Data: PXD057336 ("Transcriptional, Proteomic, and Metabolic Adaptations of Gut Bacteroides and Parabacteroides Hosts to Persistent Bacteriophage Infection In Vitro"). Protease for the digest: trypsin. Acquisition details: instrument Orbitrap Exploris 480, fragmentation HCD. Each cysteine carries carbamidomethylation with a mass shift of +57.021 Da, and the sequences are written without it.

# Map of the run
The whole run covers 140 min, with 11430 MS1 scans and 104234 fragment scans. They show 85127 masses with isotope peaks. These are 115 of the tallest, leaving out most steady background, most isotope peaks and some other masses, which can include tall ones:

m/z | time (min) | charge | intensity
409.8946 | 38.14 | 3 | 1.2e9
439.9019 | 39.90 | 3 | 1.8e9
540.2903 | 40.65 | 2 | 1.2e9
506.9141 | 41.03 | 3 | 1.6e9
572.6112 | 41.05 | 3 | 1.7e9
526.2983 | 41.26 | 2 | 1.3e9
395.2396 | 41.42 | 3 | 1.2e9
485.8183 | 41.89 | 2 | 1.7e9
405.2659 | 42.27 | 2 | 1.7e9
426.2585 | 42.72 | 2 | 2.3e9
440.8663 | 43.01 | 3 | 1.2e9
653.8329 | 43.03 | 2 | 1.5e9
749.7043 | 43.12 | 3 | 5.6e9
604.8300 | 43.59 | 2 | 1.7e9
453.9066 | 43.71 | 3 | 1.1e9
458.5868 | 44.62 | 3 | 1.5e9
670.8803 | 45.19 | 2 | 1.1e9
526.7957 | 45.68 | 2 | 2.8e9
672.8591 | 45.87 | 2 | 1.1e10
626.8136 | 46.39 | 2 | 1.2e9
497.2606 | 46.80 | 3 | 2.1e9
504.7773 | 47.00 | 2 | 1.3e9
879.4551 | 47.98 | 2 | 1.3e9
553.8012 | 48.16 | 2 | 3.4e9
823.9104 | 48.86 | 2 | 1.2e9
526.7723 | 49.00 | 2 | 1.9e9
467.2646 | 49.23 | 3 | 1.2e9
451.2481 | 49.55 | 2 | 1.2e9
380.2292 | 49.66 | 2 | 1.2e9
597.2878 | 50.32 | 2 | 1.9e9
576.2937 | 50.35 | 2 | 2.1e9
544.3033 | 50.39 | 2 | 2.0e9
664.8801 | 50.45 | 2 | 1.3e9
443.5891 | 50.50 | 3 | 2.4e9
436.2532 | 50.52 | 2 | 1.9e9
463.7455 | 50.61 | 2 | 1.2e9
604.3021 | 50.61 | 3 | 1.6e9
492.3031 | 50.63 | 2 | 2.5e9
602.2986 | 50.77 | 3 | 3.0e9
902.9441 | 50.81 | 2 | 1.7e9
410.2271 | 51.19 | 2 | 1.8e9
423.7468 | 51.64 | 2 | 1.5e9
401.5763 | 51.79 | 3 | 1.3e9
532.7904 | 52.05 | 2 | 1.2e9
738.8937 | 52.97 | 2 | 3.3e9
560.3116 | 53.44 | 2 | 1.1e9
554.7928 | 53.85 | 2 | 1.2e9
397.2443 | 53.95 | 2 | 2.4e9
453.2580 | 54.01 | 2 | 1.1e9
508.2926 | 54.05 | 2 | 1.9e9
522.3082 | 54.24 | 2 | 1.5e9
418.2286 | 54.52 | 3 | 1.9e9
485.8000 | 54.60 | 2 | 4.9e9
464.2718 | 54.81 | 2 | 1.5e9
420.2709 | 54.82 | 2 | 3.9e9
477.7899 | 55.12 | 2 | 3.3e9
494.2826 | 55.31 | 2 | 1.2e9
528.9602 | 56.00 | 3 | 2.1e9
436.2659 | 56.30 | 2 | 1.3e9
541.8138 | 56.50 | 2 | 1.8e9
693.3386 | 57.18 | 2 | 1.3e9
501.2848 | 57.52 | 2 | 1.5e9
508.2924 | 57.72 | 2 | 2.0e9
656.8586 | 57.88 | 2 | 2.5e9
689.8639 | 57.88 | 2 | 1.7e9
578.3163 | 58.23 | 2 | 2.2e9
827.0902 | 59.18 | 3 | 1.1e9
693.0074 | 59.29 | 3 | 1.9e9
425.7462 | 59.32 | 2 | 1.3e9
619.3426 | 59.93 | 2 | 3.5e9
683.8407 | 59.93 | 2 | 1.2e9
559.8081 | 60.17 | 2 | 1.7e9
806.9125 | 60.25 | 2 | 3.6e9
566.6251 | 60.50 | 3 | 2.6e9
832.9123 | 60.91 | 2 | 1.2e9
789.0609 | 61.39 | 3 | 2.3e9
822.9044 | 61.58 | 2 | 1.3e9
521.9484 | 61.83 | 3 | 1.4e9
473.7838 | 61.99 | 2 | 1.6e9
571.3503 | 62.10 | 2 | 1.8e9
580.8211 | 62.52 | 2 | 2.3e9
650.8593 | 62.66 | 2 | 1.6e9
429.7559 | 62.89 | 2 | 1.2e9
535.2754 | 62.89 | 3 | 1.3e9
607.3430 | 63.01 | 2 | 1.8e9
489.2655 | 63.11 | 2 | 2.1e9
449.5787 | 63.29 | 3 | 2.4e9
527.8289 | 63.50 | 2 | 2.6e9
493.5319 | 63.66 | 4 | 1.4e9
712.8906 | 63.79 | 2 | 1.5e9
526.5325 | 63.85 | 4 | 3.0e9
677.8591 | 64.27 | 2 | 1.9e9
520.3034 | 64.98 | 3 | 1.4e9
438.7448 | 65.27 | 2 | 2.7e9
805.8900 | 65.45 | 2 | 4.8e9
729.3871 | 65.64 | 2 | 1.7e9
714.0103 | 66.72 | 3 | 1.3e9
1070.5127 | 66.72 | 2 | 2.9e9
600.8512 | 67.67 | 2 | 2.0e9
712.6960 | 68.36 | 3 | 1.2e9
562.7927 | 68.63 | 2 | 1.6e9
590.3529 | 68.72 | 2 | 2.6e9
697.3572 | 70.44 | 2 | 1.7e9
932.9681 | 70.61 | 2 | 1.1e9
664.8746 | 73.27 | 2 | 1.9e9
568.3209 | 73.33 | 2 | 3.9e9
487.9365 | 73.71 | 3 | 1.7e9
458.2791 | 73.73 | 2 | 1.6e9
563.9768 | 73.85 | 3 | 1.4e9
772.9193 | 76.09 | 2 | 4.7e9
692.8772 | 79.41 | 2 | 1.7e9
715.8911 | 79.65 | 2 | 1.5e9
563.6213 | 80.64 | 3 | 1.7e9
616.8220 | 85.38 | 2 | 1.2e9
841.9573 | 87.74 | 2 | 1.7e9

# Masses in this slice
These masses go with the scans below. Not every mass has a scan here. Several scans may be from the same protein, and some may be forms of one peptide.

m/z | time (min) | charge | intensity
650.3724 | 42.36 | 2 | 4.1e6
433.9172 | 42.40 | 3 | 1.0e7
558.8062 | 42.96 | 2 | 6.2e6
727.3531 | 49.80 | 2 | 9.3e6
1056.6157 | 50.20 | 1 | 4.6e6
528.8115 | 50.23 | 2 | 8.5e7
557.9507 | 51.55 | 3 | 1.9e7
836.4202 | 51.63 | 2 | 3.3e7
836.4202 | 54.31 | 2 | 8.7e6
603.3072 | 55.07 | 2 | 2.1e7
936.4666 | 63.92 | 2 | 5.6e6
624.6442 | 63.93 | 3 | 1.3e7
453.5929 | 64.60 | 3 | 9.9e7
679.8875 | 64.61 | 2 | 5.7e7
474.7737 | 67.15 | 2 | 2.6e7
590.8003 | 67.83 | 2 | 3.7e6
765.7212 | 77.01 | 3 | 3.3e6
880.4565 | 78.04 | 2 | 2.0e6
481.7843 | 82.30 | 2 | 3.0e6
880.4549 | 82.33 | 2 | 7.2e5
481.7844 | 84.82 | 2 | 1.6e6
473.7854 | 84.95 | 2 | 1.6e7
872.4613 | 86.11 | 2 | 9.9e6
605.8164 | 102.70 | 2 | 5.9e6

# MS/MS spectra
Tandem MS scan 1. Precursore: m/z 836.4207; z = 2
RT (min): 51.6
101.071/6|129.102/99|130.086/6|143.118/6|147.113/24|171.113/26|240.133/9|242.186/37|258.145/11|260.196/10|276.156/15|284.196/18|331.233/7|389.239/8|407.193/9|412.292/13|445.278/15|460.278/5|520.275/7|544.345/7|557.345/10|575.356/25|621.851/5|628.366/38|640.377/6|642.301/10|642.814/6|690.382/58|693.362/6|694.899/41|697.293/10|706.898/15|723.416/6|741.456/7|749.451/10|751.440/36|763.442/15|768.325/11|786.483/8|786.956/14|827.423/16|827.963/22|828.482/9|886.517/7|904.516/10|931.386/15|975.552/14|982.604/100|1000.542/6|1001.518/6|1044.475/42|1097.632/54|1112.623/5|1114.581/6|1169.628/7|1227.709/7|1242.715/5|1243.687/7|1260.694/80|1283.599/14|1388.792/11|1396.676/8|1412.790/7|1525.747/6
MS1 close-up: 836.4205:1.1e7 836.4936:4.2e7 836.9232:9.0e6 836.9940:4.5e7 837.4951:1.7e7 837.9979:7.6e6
Proposed peptide: GTQTDGHAYIPAAIEK (0.99)
Protein: UDP-N-acetylmuramoyl-L-alanyl-D-glutamate--2,6-diaminopimelate ligase (murE, A0A6N2X3C4, Bacteroides intestinalis)
Interpreted peaks: Q immonium = 101.071, y1-18 = 129.102, y1-17 = 130.086, y1 = 147.113, PAA internal = 240.133, y2-18 = 258.145, y2 = 276.156, y3 = 389.239, y4 = 460.278, y6 = 628.366, b13(2+) = 642.301, y13(2+) = 693.362, b7 = 697.293, y7 = 741.456, b8 = 768.325, precursor-18(2+) = 827.423, y8-18 = 886.517, y8 = 904.516, b9 = 931.386, y9 = 975.552, b10 = 1044.475, y10 = 1112.623, y11 = 1169.628, b13 = 1283.599, b14 = 1396.676, b15 = 1525.747
Looks chimeric with: VALKYDPVNKVNAIK (2+, m/z 836.49): b2 = 171.113, y2 = 260.196, b3 = 284.196, y3 = 331.233, b4 = 412.292, y4 = 445.278, y5 = 544.345, b5 = 575.356, b6 = 690.382, y7 = 786.483, y9 = 982.604, b9 = 1000.542, y10 = 1097.632, b11 = 1227.709, y11 = 1260.694, y12 = 1388.792, b13 = 1412.790

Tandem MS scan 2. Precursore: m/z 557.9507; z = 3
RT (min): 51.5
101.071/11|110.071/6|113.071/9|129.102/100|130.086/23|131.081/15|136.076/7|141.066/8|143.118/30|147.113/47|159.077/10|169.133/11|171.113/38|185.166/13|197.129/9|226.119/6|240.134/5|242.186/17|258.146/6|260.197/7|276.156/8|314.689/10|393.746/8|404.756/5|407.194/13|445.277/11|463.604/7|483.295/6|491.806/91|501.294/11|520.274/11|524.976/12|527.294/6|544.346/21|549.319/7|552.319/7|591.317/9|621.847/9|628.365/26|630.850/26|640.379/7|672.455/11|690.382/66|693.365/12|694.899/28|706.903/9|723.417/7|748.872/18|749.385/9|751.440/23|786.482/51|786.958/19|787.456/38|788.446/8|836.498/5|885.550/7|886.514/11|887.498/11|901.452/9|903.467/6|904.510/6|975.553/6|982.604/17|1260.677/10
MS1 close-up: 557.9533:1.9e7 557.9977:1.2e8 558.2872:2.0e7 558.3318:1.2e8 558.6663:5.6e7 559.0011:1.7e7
The same neutral mass as scan 1, at another charge and at about the same time. Recurring here: that scan's y1, y2, y6, y8, y9 and y13(2+).
Proposed peptide: GTQTDGHAYIPAAIEK (0.90)
Protein: UDP-N-acetylmuramoyl-L-alanyl-D-glutamate--2,6-diaminopimelate ligase (murE, A0A6N2X3C4, Bacteroides intestinalis)
Interpreted peaks: Q immonium = 101.071, H immonium = 110.071, y1-18 = 129.102, y1-17 = 130.086, a2 = 131.081, Y immonium = 136.076, b2-18 = 141.066, y1 = 147.113, b2 = 159.077, PAA internal = 240.134, y2-18 = 258.146, y2 = 276.156, y6(2+) = 314.689, y6 = 628.365, y13(2+) = 693.365, y14-17(2+) = 748.872, y8-18 = 886.514, y8-17 = 887.498, y8 = 904.510, y9 = 975.553
Looks chimeric with: VALKYDPVNKVNAIK (3+, m/z 558.00): b2 = 171.113, y2 = 260.197, y4 = 445.277, y5 = 544.346, b6 = 690.382, y7 = 786.482, y8 = 885.550, y9 = 982.604

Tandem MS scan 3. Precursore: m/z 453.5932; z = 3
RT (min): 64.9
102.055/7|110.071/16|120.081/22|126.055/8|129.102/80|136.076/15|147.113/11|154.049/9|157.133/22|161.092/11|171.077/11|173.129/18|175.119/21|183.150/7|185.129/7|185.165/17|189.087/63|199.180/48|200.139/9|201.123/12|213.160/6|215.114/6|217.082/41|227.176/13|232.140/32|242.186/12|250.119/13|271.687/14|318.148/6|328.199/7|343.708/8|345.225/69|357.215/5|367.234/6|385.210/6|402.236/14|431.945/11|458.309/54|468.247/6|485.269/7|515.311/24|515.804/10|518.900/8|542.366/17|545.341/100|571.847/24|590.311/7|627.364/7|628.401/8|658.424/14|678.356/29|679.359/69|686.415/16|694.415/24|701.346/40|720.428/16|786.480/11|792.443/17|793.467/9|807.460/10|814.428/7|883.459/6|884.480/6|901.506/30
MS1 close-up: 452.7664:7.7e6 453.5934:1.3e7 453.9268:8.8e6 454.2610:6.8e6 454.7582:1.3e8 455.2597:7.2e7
Proposed peptide: SELKDQLSLLGR (0.99)
Protein: NADPH-dependent 7-cyano-7-deazaguanine reductase (queF, A0A6N2XJM3, Bacteroides intestinalis)
Interpreted peaks: E immonium = 102.055, LS-28 internal = 173.129, y1 = 175.119, a2 = 189.087, LL-28 internal = 199.180, LS internal = 201.123, y2-17 = 215.114, b2 = 217.082, LL internal = 227.176, y2 = 232.140, LK internal = 242.186, y3-17 = 328.199, y3 = 345.225, LKD internal = 357.215, y4 = 458.309, LKDQ internal = 485.269, y9(2+) = 515.311, y5 = 545.341, y10(2+) = 571.847, y11-18(2+) = 627.364, y6 = 658.424, b6 = 701.346, y7 = 786.480, b7 = 814.428, b8-18 = 883.459, y8-17 = 884.480, y8 = 901.506

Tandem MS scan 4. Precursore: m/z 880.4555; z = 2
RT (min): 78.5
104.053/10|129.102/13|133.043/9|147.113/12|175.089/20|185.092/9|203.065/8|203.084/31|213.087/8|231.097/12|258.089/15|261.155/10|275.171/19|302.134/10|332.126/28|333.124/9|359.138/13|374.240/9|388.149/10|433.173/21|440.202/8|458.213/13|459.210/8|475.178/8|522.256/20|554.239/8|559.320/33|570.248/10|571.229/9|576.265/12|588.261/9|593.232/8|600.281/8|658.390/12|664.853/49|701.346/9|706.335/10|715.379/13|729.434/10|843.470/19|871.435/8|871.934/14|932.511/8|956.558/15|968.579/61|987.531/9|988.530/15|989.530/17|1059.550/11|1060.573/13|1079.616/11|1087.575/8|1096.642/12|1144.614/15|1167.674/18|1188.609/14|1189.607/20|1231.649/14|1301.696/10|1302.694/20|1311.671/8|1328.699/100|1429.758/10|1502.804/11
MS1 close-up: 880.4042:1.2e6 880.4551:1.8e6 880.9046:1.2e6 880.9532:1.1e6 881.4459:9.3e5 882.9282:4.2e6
Proposed peptide: TACM[Oxidation]LAQPGDVILVAGK (0.90)
Protein: UDP-N-acetylmuramoyl-L-alanyl-D-glutamate--2,6-diaminopimelate ligase (murE, A0A6N2X3C4, Bacteroides intestinalis)
Interpreted peaks: M immonium = 104.053, y1-18 = 129.102, C(cam) immonium = 133.043, y1 = 147.113, y3 = 275.171, b3 = 333.124, y4 = 374.240, b6-64 = 600.281, precursor-17(2+) = 871.934, y10 = 968.579, y11-17 = 1079.616, y11 = 1096.642, y12 = 1167.674
Looks chimeric with: MAETPSGMLNAVGLQNK (2+, m/z 880.94): b2 = 203.084, y2 = 261.155, b3 = 332.126, b4 = 433.173, y5 = 559.320, y6 = 658.390, y8 = 843.470, y9 = 956.558, y11 = 1144.614, y12 = 1231.649, y13 = 1328.699

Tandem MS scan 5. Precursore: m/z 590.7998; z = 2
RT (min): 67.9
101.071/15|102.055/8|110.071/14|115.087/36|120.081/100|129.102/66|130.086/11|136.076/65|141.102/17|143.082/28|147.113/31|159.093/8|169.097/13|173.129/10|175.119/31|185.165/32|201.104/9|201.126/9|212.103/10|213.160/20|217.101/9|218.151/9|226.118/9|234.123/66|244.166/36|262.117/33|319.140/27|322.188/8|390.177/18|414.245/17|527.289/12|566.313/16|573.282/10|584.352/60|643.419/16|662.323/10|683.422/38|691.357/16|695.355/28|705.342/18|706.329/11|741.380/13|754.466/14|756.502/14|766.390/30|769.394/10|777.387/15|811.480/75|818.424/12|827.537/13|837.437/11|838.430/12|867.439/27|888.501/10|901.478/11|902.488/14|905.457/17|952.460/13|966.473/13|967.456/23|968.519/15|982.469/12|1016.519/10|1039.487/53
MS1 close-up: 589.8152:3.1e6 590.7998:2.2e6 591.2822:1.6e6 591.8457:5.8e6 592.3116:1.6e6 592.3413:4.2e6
Proposed peptide: GAFSLTNLDDK (0.90)
Protein: UDP-N-acetylmuramoyl-L-alanyl-D-glutamate--2,6-diaminopimelate ligase (murE, A0A6N2X3C4, Bacteroides intestinalis)
Interpreted peaks: a2 = 101.071, F immonium = 120.081, y1-18 = 129.102, y1-17 = 130.086, y1 = 147.113, y6 = 705.342, y7 = 818.424, y8 = 905.457

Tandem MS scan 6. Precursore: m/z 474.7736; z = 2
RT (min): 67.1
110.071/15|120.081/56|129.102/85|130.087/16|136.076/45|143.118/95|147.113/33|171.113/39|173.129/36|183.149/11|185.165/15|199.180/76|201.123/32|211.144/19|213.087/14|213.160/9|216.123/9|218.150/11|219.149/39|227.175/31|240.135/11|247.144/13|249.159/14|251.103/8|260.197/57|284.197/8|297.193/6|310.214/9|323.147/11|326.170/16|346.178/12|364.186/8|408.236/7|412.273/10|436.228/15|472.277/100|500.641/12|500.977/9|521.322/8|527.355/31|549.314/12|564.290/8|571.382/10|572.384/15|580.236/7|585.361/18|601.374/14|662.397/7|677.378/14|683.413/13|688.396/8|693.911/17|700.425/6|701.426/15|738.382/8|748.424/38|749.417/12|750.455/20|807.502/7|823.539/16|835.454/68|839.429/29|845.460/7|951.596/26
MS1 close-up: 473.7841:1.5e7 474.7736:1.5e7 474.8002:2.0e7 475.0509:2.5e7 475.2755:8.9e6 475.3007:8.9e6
Proposed peptide: ISYIPDIK (0.99)
Protein: NADPH-dependent 7-cyano-7-deazaguanine reductase (queF, A0A6N2XJM3, Bacteroides intestinalis)
Interpreted peaks: y1-18 = 129.102, y1-17 = 130.087, Y immonium = 136.076, y1 = 147.113, a2 = 173.129, b2 = 201.123, y2 = 260.197, IPD internal = 326.170, b3-18 = 346.178, b3 = 364.186, y4 = 472.277, y5 = 585.361, y6 = 748.424, y7 = 835.454
Looks chimeric with: AVILLGQHIGAPAKPIVAK (4+, m/z 474.80): b2 = 171.113, y2 = 218.150, b3 = 284.197, y5 = 527.355, y8 = 823.539, y10 = 951.596

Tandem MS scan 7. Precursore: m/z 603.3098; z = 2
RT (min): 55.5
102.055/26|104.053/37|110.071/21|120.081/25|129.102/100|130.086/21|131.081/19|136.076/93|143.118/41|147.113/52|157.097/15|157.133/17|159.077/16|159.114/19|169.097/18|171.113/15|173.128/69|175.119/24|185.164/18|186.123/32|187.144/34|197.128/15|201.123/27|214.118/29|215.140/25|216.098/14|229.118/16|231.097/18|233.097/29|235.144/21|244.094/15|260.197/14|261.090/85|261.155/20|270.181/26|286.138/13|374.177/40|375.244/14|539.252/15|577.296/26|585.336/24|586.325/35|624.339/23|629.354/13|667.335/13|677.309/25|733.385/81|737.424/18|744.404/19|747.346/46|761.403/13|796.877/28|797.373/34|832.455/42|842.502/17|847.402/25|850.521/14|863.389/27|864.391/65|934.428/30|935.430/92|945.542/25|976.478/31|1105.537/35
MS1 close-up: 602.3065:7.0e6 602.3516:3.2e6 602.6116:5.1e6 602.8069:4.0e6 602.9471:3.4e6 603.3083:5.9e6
Proposed peptide: MELVGVTGTNGK (0.90)
Protein: UDP-N-acetylmuramoyl-L-alanyl-D-glutamate--2,6-diaminopimelate ligase (murE, A0A6N2X3C4, Bacteroides intestinalis)
Interpreted peaks: E immonium = 102.055, M immonium = 104.053, y1-18 = 129.102, y1-17 = 130.086, y1 = 147.113, y2-18 = 186.123, a2 = 233.097, b2 = 261.090, b3 = 374.177, y6 = 577.296, y8 = 733.385, y9 = 832.455, y10 = 945.542
Looks chimeric with: VGIAWNESAEK (2+, m/z 602.30): b2 = 157.097, b3 = 270.181, y6 = 677.309, y7 = 863.389, y8 = 934.428

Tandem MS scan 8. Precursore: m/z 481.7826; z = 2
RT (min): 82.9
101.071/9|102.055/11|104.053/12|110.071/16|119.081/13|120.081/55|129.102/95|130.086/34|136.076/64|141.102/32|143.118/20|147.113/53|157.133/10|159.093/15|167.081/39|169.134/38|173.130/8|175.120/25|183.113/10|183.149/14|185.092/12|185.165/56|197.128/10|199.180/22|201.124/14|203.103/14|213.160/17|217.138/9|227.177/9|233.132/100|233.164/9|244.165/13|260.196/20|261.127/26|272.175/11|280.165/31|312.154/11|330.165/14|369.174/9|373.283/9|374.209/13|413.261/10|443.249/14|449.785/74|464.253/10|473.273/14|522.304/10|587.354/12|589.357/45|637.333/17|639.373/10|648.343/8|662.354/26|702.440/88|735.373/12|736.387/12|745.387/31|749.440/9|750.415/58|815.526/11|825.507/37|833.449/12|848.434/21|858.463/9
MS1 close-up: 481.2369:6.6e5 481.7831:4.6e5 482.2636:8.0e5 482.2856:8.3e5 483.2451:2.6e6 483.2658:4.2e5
Proposed peptide: M[Oxidation]ILSELLK (0.99)
Protein: UDP-N-acetylmuramoyl-L-alanyl-D-glutamate--2,6-diaminopimelate ligase (murE, A0A6N2X3C4, Bacteroides intestinalis)
Interpreted peaks: E immonium = 102.055, M immonium = 104.053, y1-18 = 129.102, y1-17 = 130.086, y1 = 147.113, b2-64 = 197.128, a2 = 233.132, y2 = 260.196, b2 = 261.127, LSE-18 internal = 312.154, LSE internal = 330.165, y3 = 373.283, b3 = 374.209, ILSE internal = 443.249, precursor-64(2+) = 449.785, precursor-17(2+) = 473.273, y5 = 589.357, b6-64 = 639.373, y6 = 702.440, y7 = 815.526

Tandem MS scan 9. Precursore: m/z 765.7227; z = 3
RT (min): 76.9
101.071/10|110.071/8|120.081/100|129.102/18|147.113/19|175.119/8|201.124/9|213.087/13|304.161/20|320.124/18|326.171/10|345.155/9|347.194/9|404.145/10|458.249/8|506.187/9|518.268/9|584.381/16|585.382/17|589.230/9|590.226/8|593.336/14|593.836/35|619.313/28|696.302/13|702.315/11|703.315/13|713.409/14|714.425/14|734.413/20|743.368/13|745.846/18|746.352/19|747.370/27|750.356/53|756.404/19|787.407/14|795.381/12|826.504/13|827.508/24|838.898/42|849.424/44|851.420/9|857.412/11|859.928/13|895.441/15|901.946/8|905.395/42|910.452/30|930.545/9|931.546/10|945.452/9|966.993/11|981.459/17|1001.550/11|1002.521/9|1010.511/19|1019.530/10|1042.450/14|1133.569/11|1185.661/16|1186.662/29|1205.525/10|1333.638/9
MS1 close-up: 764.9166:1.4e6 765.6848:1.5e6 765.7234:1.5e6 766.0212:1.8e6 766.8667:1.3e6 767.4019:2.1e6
Proposed peptide: GAFSLTNLDDKNGLVMTQNTR (0.90)
Protein: UDP-N-acetylmuramoyl-L-alanyl-D-glutamate--2,6-diaminopimelate ligase (murE, A0A6N2X3C4, Bacteroides intestinalis)
Interpreted peaks: a2 = 101.071, F immonium = 120.081, y1 = 175.119, b4-18 = 345.155, y4 = 518.268, y5 = 619.313, y6 = 750.356, y7 = 849.424, y15-17(2+) = 851.420, y15(2+) = 859.928, y16-17(2+) = 901.946, y16(2+) = 910.452, y17(2+) = 966.993, y9 = 1019.530, y10 = 1133.569, b13 = 1333.638

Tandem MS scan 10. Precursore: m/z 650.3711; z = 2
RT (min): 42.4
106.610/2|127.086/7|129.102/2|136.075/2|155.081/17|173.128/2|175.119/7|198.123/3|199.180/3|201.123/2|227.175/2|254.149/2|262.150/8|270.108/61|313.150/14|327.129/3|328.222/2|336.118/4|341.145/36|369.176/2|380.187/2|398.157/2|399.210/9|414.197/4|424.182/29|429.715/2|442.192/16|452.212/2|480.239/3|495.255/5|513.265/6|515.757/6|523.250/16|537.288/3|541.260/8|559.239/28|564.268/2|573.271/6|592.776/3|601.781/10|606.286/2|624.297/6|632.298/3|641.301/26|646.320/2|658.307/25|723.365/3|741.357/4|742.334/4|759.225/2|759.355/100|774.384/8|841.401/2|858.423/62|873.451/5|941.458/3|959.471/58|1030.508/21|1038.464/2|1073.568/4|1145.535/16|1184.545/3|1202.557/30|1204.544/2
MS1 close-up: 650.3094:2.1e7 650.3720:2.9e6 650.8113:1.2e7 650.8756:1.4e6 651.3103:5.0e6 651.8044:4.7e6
Proposed peptide: IITVVGAGGNRDK (0.90)
Protein: UDP-N-acetylmuramoyl-L-alanyl-D-glutamate--2,6-diaminopimelate ligase (murE, A0A6N2X3C4, Bacteroides intestinalis)
Interpreted peaks: y1-18 = 129.102, a2 = 199.180, b2 = 227.175, b3 = 328.222, y11(2+) = 537.288, y6 = 646.320, y8 = 774.384, y9 = 873.451, y11 = 1073.568

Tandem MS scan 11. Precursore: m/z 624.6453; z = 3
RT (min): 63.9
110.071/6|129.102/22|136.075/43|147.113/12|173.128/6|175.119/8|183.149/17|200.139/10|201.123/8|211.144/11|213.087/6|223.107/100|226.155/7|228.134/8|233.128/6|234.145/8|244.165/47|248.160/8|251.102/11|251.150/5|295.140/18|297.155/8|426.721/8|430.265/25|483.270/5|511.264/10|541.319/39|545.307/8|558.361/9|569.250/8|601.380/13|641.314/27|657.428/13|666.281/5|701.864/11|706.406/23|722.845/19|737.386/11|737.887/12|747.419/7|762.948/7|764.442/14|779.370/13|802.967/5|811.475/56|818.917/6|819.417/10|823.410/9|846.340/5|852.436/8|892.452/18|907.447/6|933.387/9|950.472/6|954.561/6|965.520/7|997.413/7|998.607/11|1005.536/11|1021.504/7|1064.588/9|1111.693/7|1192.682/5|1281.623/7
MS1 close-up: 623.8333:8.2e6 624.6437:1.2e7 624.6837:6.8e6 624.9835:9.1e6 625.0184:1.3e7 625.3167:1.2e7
Proposed peptide: GGISIYPYANYGRPDTK (0.90)
Protein: NADPH-dependent 7-cyano-7-deazaguanine reductase (queF, A0A6N2XJM3, Bacteroides intestinalis)
Interpreted peaks: y1-18 = 129.102, Y immonium = 136.075, y1 = 147.113, a3 = 200.139, b3 = 228.134, y2 = 248.160, b4-18 = 297.155, y11(2+) = 641.314, y12(2+) = 722.845, y8 = 950.472, y9 = 1021.504, y11 = 1281.623

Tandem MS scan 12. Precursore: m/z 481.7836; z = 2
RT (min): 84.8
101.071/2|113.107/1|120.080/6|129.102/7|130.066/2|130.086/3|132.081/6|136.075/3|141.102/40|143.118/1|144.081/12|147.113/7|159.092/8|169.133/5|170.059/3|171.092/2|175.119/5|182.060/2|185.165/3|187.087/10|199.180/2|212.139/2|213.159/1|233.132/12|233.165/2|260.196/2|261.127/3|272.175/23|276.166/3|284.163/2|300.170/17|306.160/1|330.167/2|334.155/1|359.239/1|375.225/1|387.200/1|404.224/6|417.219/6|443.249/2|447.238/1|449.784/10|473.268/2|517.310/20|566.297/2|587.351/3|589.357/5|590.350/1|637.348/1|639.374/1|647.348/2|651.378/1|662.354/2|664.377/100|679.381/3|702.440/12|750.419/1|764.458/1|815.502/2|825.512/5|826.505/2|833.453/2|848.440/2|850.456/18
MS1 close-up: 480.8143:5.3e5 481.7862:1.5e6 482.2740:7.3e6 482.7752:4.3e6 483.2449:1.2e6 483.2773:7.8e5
Same precursor as scan 8, but 2 min later. Shared peaks include that scan's b2, y1, y2, y5 and y6.
Proposed peptide: M[Oxidation]ILSELLK (0.90)
Protein: UDP-N-acetylmuramoyl-L-alanyl-D-glutamate--2,6-diaminopimelate ligase (murE, A0A6N2X3C4, Bacteroides intestinalis)
Interpreted peaks: y1-18 = 129.102, y1-17 = 130.086, y1 = 147.113, a2 = 233.132, y2 = 260.196, b2 = 261.127, precursor-64(2+) = 449.784, precursor-17(2+) = 473.268, y5 = 589.357, b6-64 = 639.374, y6 = 702.440
Looks chimeric with: LWFLQTR (2+, m/z 482.27): y1 = 175.119, y2 = 276.166, b2 = 300.170, y3 = 404.224, b3 = 447.238, y4 = 517.310, y5 = 664.377, y6 = 850.456

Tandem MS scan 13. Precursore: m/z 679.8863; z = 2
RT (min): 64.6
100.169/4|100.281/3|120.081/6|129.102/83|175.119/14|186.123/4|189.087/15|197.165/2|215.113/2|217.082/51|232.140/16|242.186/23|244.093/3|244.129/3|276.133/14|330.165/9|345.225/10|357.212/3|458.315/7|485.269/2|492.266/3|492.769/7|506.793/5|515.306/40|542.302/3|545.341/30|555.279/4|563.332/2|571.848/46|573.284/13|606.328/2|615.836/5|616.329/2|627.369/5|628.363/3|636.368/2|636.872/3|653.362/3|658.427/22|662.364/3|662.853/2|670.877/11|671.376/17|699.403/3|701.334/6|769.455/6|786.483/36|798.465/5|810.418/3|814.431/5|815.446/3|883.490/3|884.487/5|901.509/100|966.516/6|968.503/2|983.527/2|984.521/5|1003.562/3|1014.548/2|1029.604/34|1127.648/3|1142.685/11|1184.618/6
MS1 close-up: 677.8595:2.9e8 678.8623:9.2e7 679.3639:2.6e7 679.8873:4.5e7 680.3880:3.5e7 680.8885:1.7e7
Same neutral mass as scan 3, in a different charge state and at about the same time. Recurring here: that scan's y2, y3, y5, y6, y7, y8, y9(2+) and y10(2+).
Proposed peptide: SELKDQLSLLGR (0.99)
Protein: NADPH-dependent 7-cyano-7-deazaguanine reductase (queF, A0A6N2XJM3, Bacteroides intestinalis)
Interpreted peaks: y1 = 175.119, a2 = 189.087, y2-17 = 215.113, b2 = 217.082, y2 = 232.140, LK internal = 242.186, DQ internal = 244.093, KD internal = 244.129, b3 = 330.165, y3 = 345.225, LKD internal = 357.212, LKDQ internal = 485.269, y9-17(2+) = 506.793, y9(2+) = 515.306, y5 = 545.341, b5-18 = 555.279, y10-17(2+) = 563.332, y10(2+) = 571.848, b5 = 573.284, y11-18(2+) = 627.369, y11(2+) = 636.368, y11(2+)+i = 636.872, y6 = 658.427, precursor-18(2+) = 670.877, precursor-17(2+) = 671.376, y7-17 = 769.455, y7 = 786.483, b7 = 814.431, y8-18 = 883.490, y8-17 = 884.487, y8 = 901.509, b9 = 1014.548, y9 = 1029.604, y10 = 1142.685

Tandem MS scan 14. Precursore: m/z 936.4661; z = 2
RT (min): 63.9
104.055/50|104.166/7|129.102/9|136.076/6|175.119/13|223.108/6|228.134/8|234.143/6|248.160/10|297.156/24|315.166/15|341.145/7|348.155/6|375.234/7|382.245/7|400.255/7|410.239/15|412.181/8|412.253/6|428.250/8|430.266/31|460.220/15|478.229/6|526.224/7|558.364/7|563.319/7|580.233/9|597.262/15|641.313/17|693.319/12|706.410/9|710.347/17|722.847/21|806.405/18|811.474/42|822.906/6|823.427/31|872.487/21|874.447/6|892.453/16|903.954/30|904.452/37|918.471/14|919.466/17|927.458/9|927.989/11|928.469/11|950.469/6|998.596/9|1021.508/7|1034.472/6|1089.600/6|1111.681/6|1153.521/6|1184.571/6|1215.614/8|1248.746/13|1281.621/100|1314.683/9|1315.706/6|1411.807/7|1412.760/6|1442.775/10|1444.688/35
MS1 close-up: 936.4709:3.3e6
The same neutral mass as scan 11, in a different charge state and at about the same time. The peaks in common include scan 11's b3, y2, y8, y9, y11, y11(2+) and y12(2+).
Proposed peptide: GGISIYPYANYGRPDTK (0.99)
Protein: NADPH-dependent 7-cyano-7-deazaguanine reductase (queF, A0A6N2XJM3, Bacteroides intestinalis)
Interpreted peaks: y1-18 = 129.102, Y immonium = 136.076, b3 = 228.134, y2 = 248.160, b4-18 = 297.156, b4 = 315.166, a5 = 400.255, b5-18 = 410.239, b5 = 428.250, y11(2+) = 641.313, y12(2+) = 722.847, y14(2+) = 822.906, b9-18 = 904.452, precursor-18(2+) = 927.458, y8 = 950.469, y9 = 1021.508, y10 = 1184.571, y11 = 1281.621, y12 = 1444.688

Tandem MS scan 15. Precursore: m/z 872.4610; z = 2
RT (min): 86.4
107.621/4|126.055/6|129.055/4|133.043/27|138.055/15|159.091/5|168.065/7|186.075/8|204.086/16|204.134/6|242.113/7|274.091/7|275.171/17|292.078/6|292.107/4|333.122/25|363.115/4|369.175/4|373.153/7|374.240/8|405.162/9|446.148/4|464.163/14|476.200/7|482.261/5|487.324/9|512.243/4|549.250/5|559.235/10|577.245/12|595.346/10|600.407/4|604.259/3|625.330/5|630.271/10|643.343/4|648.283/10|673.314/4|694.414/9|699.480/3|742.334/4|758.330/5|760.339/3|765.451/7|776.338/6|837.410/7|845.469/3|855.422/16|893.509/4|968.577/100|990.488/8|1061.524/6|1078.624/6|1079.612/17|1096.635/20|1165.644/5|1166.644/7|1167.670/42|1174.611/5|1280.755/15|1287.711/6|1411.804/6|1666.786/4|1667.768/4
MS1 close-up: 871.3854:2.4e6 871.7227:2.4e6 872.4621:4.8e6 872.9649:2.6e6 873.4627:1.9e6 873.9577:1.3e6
Against scan 4, the neutral mass is about 15.99 Da lighter. Shared peaks include scan 4's b3, y3, y4, y10, y11 and y12.
Proposed peptide: TACMLAQPGDVILVAGK (0.99)
Protein: UDP-N-acetylmuramoyl-L-alanyl-D-glutamate--2,6-diaminopimelate ligase (murE, A0A6N2X3C4, Bacteroides intestinalis)
Interpreted peaks: C(cam) immonium = 133.043, y2 = 204.134, y3 = 275.171, CM internal = 292.078, b3 = 333.122, ACM internal = 363.115, PGDV internal = 369.175, y4 = 374.240, CML internal = 405.162, b4-18 = 446.148, b4 = 464.163, ACML internal = 476.200, PGDVI internal = 482.261, y5 = 487.324, a5 = 549.250, b5-18 = 559.235, b5 = 577.245, PGDVIL internal = 595.346, y6 = 600.407, b6-18 = 630.271, b6 = 648.283, y7 = 699.480, b7-18 = 758.330, b7 = 776.338, y10 = 968.577, y11-18 = 1078.624, y11-17 = 1079.612, y11 = 1096.635, y12 = 1167.670, y13 = 1280.755, y14 = 1411.804

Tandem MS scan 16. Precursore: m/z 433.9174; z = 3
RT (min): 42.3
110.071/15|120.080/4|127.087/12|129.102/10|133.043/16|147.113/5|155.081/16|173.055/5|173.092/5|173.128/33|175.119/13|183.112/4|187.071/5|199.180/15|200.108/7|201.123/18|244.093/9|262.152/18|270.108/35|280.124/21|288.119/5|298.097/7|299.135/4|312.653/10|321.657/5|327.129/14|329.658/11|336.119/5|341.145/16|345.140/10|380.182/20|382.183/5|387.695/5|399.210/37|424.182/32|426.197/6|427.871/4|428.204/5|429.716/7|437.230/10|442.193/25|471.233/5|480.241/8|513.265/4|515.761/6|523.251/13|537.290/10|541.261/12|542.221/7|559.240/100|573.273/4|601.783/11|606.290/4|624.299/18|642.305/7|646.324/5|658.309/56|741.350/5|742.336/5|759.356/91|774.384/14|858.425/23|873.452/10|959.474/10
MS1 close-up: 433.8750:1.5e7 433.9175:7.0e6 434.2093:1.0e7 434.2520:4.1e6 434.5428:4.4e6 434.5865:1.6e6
Same neutral mass as scan 10, at another charge and at about the same time. Shared peaks include scan 10's y6, y8, y9 and y11(2+).
Proposed peptide: IITVVGAGGNRDK (0.90)
Protein: UDP-N-acetylmuramoyl-L-alanyl-D-glutamate--2,6-diaminopimelate ligase (murE, A0A6N2X3C4, Bacteroides intestinalis)
Interpreted peaks: y1-18 = 129.102, y1 = 147.113, a2 = 199.180, y8(2+) = 387.695, y9(2+) = 437.230, y11(2+) = 537.290, y6 = 646.324, y8 = 774.384, y9 = 873.452

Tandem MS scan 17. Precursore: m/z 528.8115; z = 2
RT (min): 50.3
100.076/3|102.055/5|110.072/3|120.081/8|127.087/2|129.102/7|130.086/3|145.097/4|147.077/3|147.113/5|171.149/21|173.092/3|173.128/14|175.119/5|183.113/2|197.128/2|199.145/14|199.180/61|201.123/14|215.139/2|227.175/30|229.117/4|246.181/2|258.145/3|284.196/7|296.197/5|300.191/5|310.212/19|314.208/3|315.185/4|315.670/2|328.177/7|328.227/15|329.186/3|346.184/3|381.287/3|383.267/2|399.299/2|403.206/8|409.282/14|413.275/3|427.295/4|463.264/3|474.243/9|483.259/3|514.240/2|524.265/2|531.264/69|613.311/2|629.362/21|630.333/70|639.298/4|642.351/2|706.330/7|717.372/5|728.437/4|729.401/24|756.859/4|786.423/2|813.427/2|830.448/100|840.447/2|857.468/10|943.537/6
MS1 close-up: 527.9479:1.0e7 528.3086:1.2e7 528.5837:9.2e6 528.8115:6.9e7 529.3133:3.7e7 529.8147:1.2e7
Against scan 10, this peptide measures about 243.12 Da lighter. The peaks in common include that scan's b2 and b3. Moved by the same mass: that scan's y6 to 403.206 (y4 here), y8 to 531.264 (y6 here), y9 to 630.333 (y7 here), y11 to 830.448 (y9 here).
Proposed peptide: IITVVGAGGNR (0.99)
Protein: UDP-N-acetylmuramoyl-L-alanyl-D-glutamate--2,6-diaminopimelate ligase (murE, A0A6N2X3C4, Bacteroides intestinalis)
Interpreted peaks: VV-28 internal = 171.149, TV-28 internal = 173.128, y1 = 175.119, TV-18 internal = 183.113, IT-18 internal = 197.128, VV internal = 199.145, a2 = 199.180, TV internal = 201.123, IT internal = 215.139, b2 = 227.175, ITV-18 internal = 296.197, TVV internal = 300.191, b3-18 = 310.212, ITV internal = 314.208, y7(2+) = 315.670, b3 = 328.227, y3 = 346.184, a4 = 399.299, y4 = 403.206, b4-18 = 409.282, ITVV internal = 413.275, b4 = 427.295, y10-18(2+) = 463.264, y5 = 474.243, y6-17 = 514.240, y6 = 531.264, y7-17 = 613.311, y7 = 630.333, y8 = 729.401, y9-17 = 813.427, y9 = 830.448, y10 = 943.537

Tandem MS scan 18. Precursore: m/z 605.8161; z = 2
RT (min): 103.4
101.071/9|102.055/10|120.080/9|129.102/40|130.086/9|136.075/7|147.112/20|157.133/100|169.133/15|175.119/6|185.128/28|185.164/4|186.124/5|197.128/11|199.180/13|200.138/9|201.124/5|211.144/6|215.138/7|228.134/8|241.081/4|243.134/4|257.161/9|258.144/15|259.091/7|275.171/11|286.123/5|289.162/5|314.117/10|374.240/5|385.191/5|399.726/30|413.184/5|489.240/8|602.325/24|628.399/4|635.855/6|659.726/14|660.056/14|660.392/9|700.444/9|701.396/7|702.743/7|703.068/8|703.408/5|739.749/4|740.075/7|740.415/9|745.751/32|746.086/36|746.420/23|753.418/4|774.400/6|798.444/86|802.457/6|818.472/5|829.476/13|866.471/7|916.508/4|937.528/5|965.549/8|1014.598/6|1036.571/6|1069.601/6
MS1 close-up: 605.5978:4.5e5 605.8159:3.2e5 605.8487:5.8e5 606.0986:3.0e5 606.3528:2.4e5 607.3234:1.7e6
Proposed peptide: unknown

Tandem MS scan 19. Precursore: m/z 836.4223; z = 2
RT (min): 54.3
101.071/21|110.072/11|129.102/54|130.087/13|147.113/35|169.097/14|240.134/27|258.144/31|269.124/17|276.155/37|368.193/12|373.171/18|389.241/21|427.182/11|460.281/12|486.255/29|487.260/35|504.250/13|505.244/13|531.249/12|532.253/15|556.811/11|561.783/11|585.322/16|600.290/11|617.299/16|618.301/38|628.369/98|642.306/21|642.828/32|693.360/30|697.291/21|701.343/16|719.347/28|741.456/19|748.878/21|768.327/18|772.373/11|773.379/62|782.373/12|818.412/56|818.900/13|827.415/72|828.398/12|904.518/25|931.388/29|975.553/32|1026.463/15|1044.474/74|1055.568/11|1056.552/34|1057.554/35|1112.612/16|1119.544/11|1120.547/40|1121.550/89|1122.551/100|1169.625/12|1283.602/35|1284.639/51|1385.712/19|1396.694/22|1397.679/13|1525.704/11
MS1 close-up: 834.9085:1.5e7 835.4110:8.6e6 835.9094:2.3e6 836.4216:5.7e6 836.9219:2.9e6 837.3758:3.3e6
The same neutral mass as scan 2, at another charge, but 3 min later. Shared peaks include scan 2's y1, y2, y6, y8, y9 and y13(2+).
Proposed peptide: GTQTDGHAYIPAAIEK (0.99)
Protein: UDP-N-acetylmuramoyl-L-alanyl-D-glutamate--2,6-diaminopimelate ligase (murE, A0A6N2X3C4, Bacteroides intestinalis)
Interpreted peaks: Q immonium = 101.071, H immonium = 110.072, y1-18 = 129.102, y1-17 = 130.087, y1 = 147.113, PA internal = 169.097, PAA internal = 240.134, y2-18 = 258.144, b3-18 = 269.124, y2 = 276.155, y3 = 389.241, y4 = 460.281, y10(2+) = 556.811, y11(2+) = 585.322, y6 = 628.369, b13(2+) = 642.306, y12(2+) = 642.828, y13(2+) = 693.360, b7 = 697.291, y7 = 741.456, y14-17(2+) = 748.878, b8 = 768.327, precursor-18(2+) = 827.415, y8 = 904.518, b9 = 931.388, y9 = 975.553, b10-18 = 1026.463, b10 = 1044.474, y10 = 1112.612, y11 = 1169.625, b13 = 1283.602, y13 = 1385.712, b14 = 1396.694

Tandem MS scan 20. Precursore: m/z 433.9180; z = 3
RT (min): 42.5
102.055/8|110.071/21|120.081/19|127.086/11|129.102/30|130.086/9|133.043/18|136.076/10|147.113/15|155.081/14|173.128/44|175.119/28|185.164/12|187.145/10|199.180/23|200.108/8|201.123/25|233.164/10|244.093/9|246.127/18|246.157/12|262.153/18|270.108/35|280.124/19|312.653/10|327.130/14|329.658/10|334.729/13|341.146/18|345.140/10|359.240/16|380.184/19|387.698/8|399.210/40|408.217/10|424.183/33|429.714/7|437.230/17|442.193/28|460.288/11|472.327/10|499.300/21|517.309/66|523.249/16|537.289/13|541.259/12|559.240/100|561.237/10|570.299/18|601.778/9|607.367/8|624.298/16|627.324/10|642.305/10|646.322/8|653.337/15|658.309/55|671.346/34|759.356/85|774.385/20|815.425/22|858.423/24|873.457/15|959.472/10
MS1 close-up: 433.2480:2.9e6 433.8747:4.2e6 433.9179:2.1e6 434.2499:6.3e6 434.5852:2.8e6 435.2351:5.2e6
Same precursor as scan 16 and at about the same time. Shared peaks include that scan's y1, y6, y8, y8(2+), y9, y9(2+) and y11(2+).
Proposed peptide: IITVVGAGGNRDK (0.90)
Protein: UDP-N-acetylmuramoyl-L-alanyl-D-glutamate--2,6-diaminopimelate ligase (murE, A0A6N2X3C4, Bacteroides intestinalis)
Interpreted peaks: y1-18 = 129.102, y1-17 = 130.086, y1 = 147.113, a2 = 199.180, y8(2+) = 387.698, y9(2+) = 437.230, y11(2+) = 537.289, y6 = 646.322, y8 = 774.385, y9 = 873.457

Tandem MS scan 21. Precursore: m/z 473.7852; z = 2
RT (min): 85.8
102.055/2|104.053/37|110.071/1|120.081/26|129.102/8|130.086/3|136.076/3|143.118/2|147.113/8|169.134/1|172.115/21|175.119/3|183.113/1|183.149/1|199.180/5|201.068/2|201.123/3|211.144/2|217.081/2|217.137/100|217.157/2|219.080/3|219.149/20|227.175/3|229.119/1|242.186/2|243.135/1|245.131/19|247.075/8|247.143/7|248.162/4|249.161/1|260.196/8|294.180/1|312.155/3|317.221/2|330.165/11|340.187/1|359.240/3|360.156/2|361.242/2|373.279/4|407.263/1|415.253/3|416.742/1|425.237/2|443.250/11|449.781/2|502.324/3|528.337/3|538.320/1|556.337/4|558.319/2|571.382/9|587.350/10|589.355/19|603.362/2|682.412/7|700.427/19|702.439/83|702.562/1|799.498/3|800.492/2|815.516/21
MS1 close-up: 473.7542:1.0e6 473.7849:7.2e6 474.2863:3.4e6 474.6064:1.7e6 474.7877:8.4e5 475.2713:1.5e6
Relative to scan 8, this peptide measures about 15.99 Da lighter. Recurring here: that scan's y1, y2, y3, y5, y6 and y7. Shifted by that mass: that scan's b2 to 245.131.
Proposed peptide: MILSELLK (0.99)
Protein: UDP-N-acetylmuramoyl-L-alanyl-D-glutamate--2,6-diaminopimelate ligase (murE, A0A6N2X3C4, Bacteroides intestinalis)
Interpreted peaks: E immonium = 102.055, M immonium = 104.053, y1-18 = 129.102, y1-17 = 130.086, y1 = 147.113, LS-18 internal = 183.113, IL-28 internal = 199.180, LS internal = 201.123, SE internal = 217.081, a2 = 217.137, IL internal = 227.175, y2-18 = 242.186, EL internal = 243.135, b2 = 245.131, y2 = 260.196, LSE-18 internal = 312.155, LSE internal = 330.165, y3 = 373.279, ILSE internal = 443.250, y4 = 502.324, y5 = 589.355, y6 = 702.439, y7 = 815.516

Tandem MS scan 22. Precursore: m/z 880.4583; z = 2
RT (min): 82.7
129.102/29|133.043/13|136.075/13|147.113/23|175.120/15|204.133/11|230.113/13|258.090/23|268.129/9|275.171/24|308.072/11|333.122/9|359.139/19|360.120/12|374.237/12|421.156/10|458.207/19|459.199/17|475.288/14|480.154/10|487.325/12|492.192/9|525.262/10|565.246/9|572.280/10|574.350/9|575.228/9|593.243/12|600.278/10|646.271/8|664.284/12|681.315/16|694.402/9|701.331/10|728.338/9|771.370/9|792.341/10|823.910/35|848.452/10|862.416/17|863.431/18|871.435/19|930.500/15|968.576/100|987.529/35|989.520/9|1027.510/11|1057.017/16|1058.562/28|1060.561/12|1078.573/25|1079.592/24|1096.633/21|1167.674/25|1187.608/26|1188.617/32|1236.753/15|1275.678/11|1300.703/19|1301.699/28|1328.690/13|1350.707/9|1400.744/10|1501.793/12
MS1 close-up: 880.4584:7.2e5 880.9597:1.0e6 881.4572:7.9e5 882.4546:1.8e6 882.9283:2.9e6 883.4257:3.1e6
The same precursor as scan 4, but 4 min later. Recurring here: scan 4's b3, y1, y3, y4, y10, y11 and y12.
Proposed peptide: TACM[Oxidation]LAQPGDVILVAGK (0.99)
Protein: UDP-N-acetylmuramoyl-L-alanyl-D-glutamate--2,6-diaminopimelate ligase (murE, A0A6N2X3C4, Bacteroides intestinalis)
Interpreted peaks: y1-18 = 129.102, C(cam) immonium = 133.043, y1 = 147.113, y2 = 204.133, y3 = 275.171, b3 = 333.122, y4 = 374.237, CM[Oxidation]L internal = 421.156, b4 = 480.154, y5 = 487.325, ACM[Oxidation]L internal = 492.192, a5 = 565.246, b5-18 = 575.228, b5 = 593.243, b6-64 = 600.278, b6-18 = 646.271, b6 = 664.284, b7-64 = 728.338, b7 = 792.341, precursor-64(2+) = 848.452, y10 = 968.576, y11-17 = 1079.592, y11 = 1096.633, y12 = 1167.674

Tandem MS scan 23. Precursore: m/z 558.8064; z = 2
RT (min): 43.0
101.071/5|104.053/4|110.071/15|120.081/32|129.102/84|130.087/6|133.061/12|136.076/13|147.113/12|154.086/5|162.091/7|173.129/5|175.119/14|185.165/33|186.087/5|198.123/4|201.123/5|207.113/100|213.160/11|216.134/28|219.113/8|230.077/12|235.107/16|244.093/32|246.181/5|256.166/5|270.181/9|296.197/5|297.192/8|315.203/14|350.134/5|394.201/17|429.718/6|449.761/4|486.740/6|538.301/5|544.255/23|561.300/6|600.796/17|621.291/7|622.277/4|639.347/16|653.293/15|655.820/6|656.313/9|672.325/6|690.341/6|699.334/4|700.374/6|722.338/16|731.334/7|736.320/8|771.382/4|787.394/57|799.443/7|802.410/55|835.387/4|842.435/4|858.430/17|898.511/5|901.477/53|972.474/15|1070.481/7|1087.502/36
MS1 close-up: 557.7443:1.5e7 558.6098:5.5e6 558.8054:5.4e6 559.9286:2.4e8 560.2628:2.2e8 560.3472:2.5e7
Proposed peptide: SKVYTYSLR (0.99)
Protein: UDP-N-acetylmuramoyl-L-alanyl-D-glutamate--2,6-diaminopimelate ligase (murE, A0A6N2X3C4, Bacteroides intestinalis)
Interpreted peaks: Y immonium = 136.076, y1 = 175.119, b2-18 = 198.123, b2 = 216.134, b3-18 = 297.192, b3 = 315.203, y4 = 538.301, b5-18 = 561.300, y5 = 639.347, y6 = 802.410, y7 = 901.477
Looks chimeric with: VIGVGGGGGNAVNHM[Oxidation]YR (3+, m/z 558.61): b2 = 213.160, b3 = 270.181, y4 = 622.277, y5 = 736.320, y6 = 835.387

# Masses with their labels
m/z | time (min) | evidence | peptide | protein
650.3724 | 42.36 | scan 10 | IITVVGAGGNRDK | murE
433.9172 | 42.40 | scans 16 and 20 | IITVVGAGGNRDK | murE
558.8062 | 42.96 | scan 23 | SKVYTYSLR | murE
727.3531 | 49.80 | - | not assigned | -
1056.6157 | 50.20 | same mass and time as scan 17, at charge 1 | IITVVGAGGNR | murE
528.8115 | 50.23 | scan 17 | IITVVGAGGNR | murE
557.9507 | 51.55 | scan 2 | GTQTDGHAYIPAAIEK | murE
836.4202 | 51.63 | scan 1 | GTQTDGHAYIPAAIEK | murE
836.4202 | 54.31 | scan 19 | GTQTDGHAYIPAAIEK | murE
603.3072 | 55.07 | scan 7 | MELVGVTGTNGK | murE
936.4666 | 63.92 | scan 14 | GGISIYPYANYGRPDTK | queF
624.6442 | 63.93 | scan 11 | GGISIYPYANYGRPDTK | queF
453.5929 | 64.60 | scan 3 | SELKDQLSLLGR | queF
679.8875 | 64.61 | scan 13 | SELKDQLSLLGR | queF
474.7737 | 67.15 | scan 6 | ISYIPDIK | queF
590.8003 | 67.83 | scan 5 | GAFSLTNLDDK | murE
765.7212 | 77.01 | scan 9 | GAFSLTNLDDKNGLVMTQNTR | murE
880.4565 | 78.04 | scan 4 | TACM[Oxidation]LAQPGDVILVAGK | murE
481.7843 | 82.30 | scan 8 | M[Oxidation]ILSELLK | murE
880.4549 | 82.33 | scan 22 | TACM[Oxidation]LAQPGDVILVAGK | murE
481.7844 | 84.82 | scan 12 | M[Oxidation]ILSELLK | murE
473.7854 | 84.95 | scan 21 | MILSELLK | murE
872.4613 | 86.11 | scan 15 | TACMLAQPGDVILVAGK | murE
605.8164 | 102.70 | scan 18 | not assigned | -

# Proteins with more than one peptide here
- Scans 1, 2, 4, 5, 7, 8, 9, 10, 12, 15, 16, 17, 19, 20, 21, 22 and 23: 9 peptides of UDP-N-acetylmuramoyl-L-alanyl-D-glutamate--2,6-diaminopimelate ligase (murE, A0A6N2X3C4, Bacteroides intestinalis). These scans cover residues 1-8, 44-59, 104-115, 230-259, 368-380 and 440-456 of its 482 residues.
- Scans 3, 6, 11, 13 and 14: 3 peptides of NADPH-dependent 7-cyano-7-deazaguanine reductase (queF, A0A6N2XJM3, Bacteroides intestinalis). These scans cover residues 2-13, 64-71 and 122-138 of its 151 residues.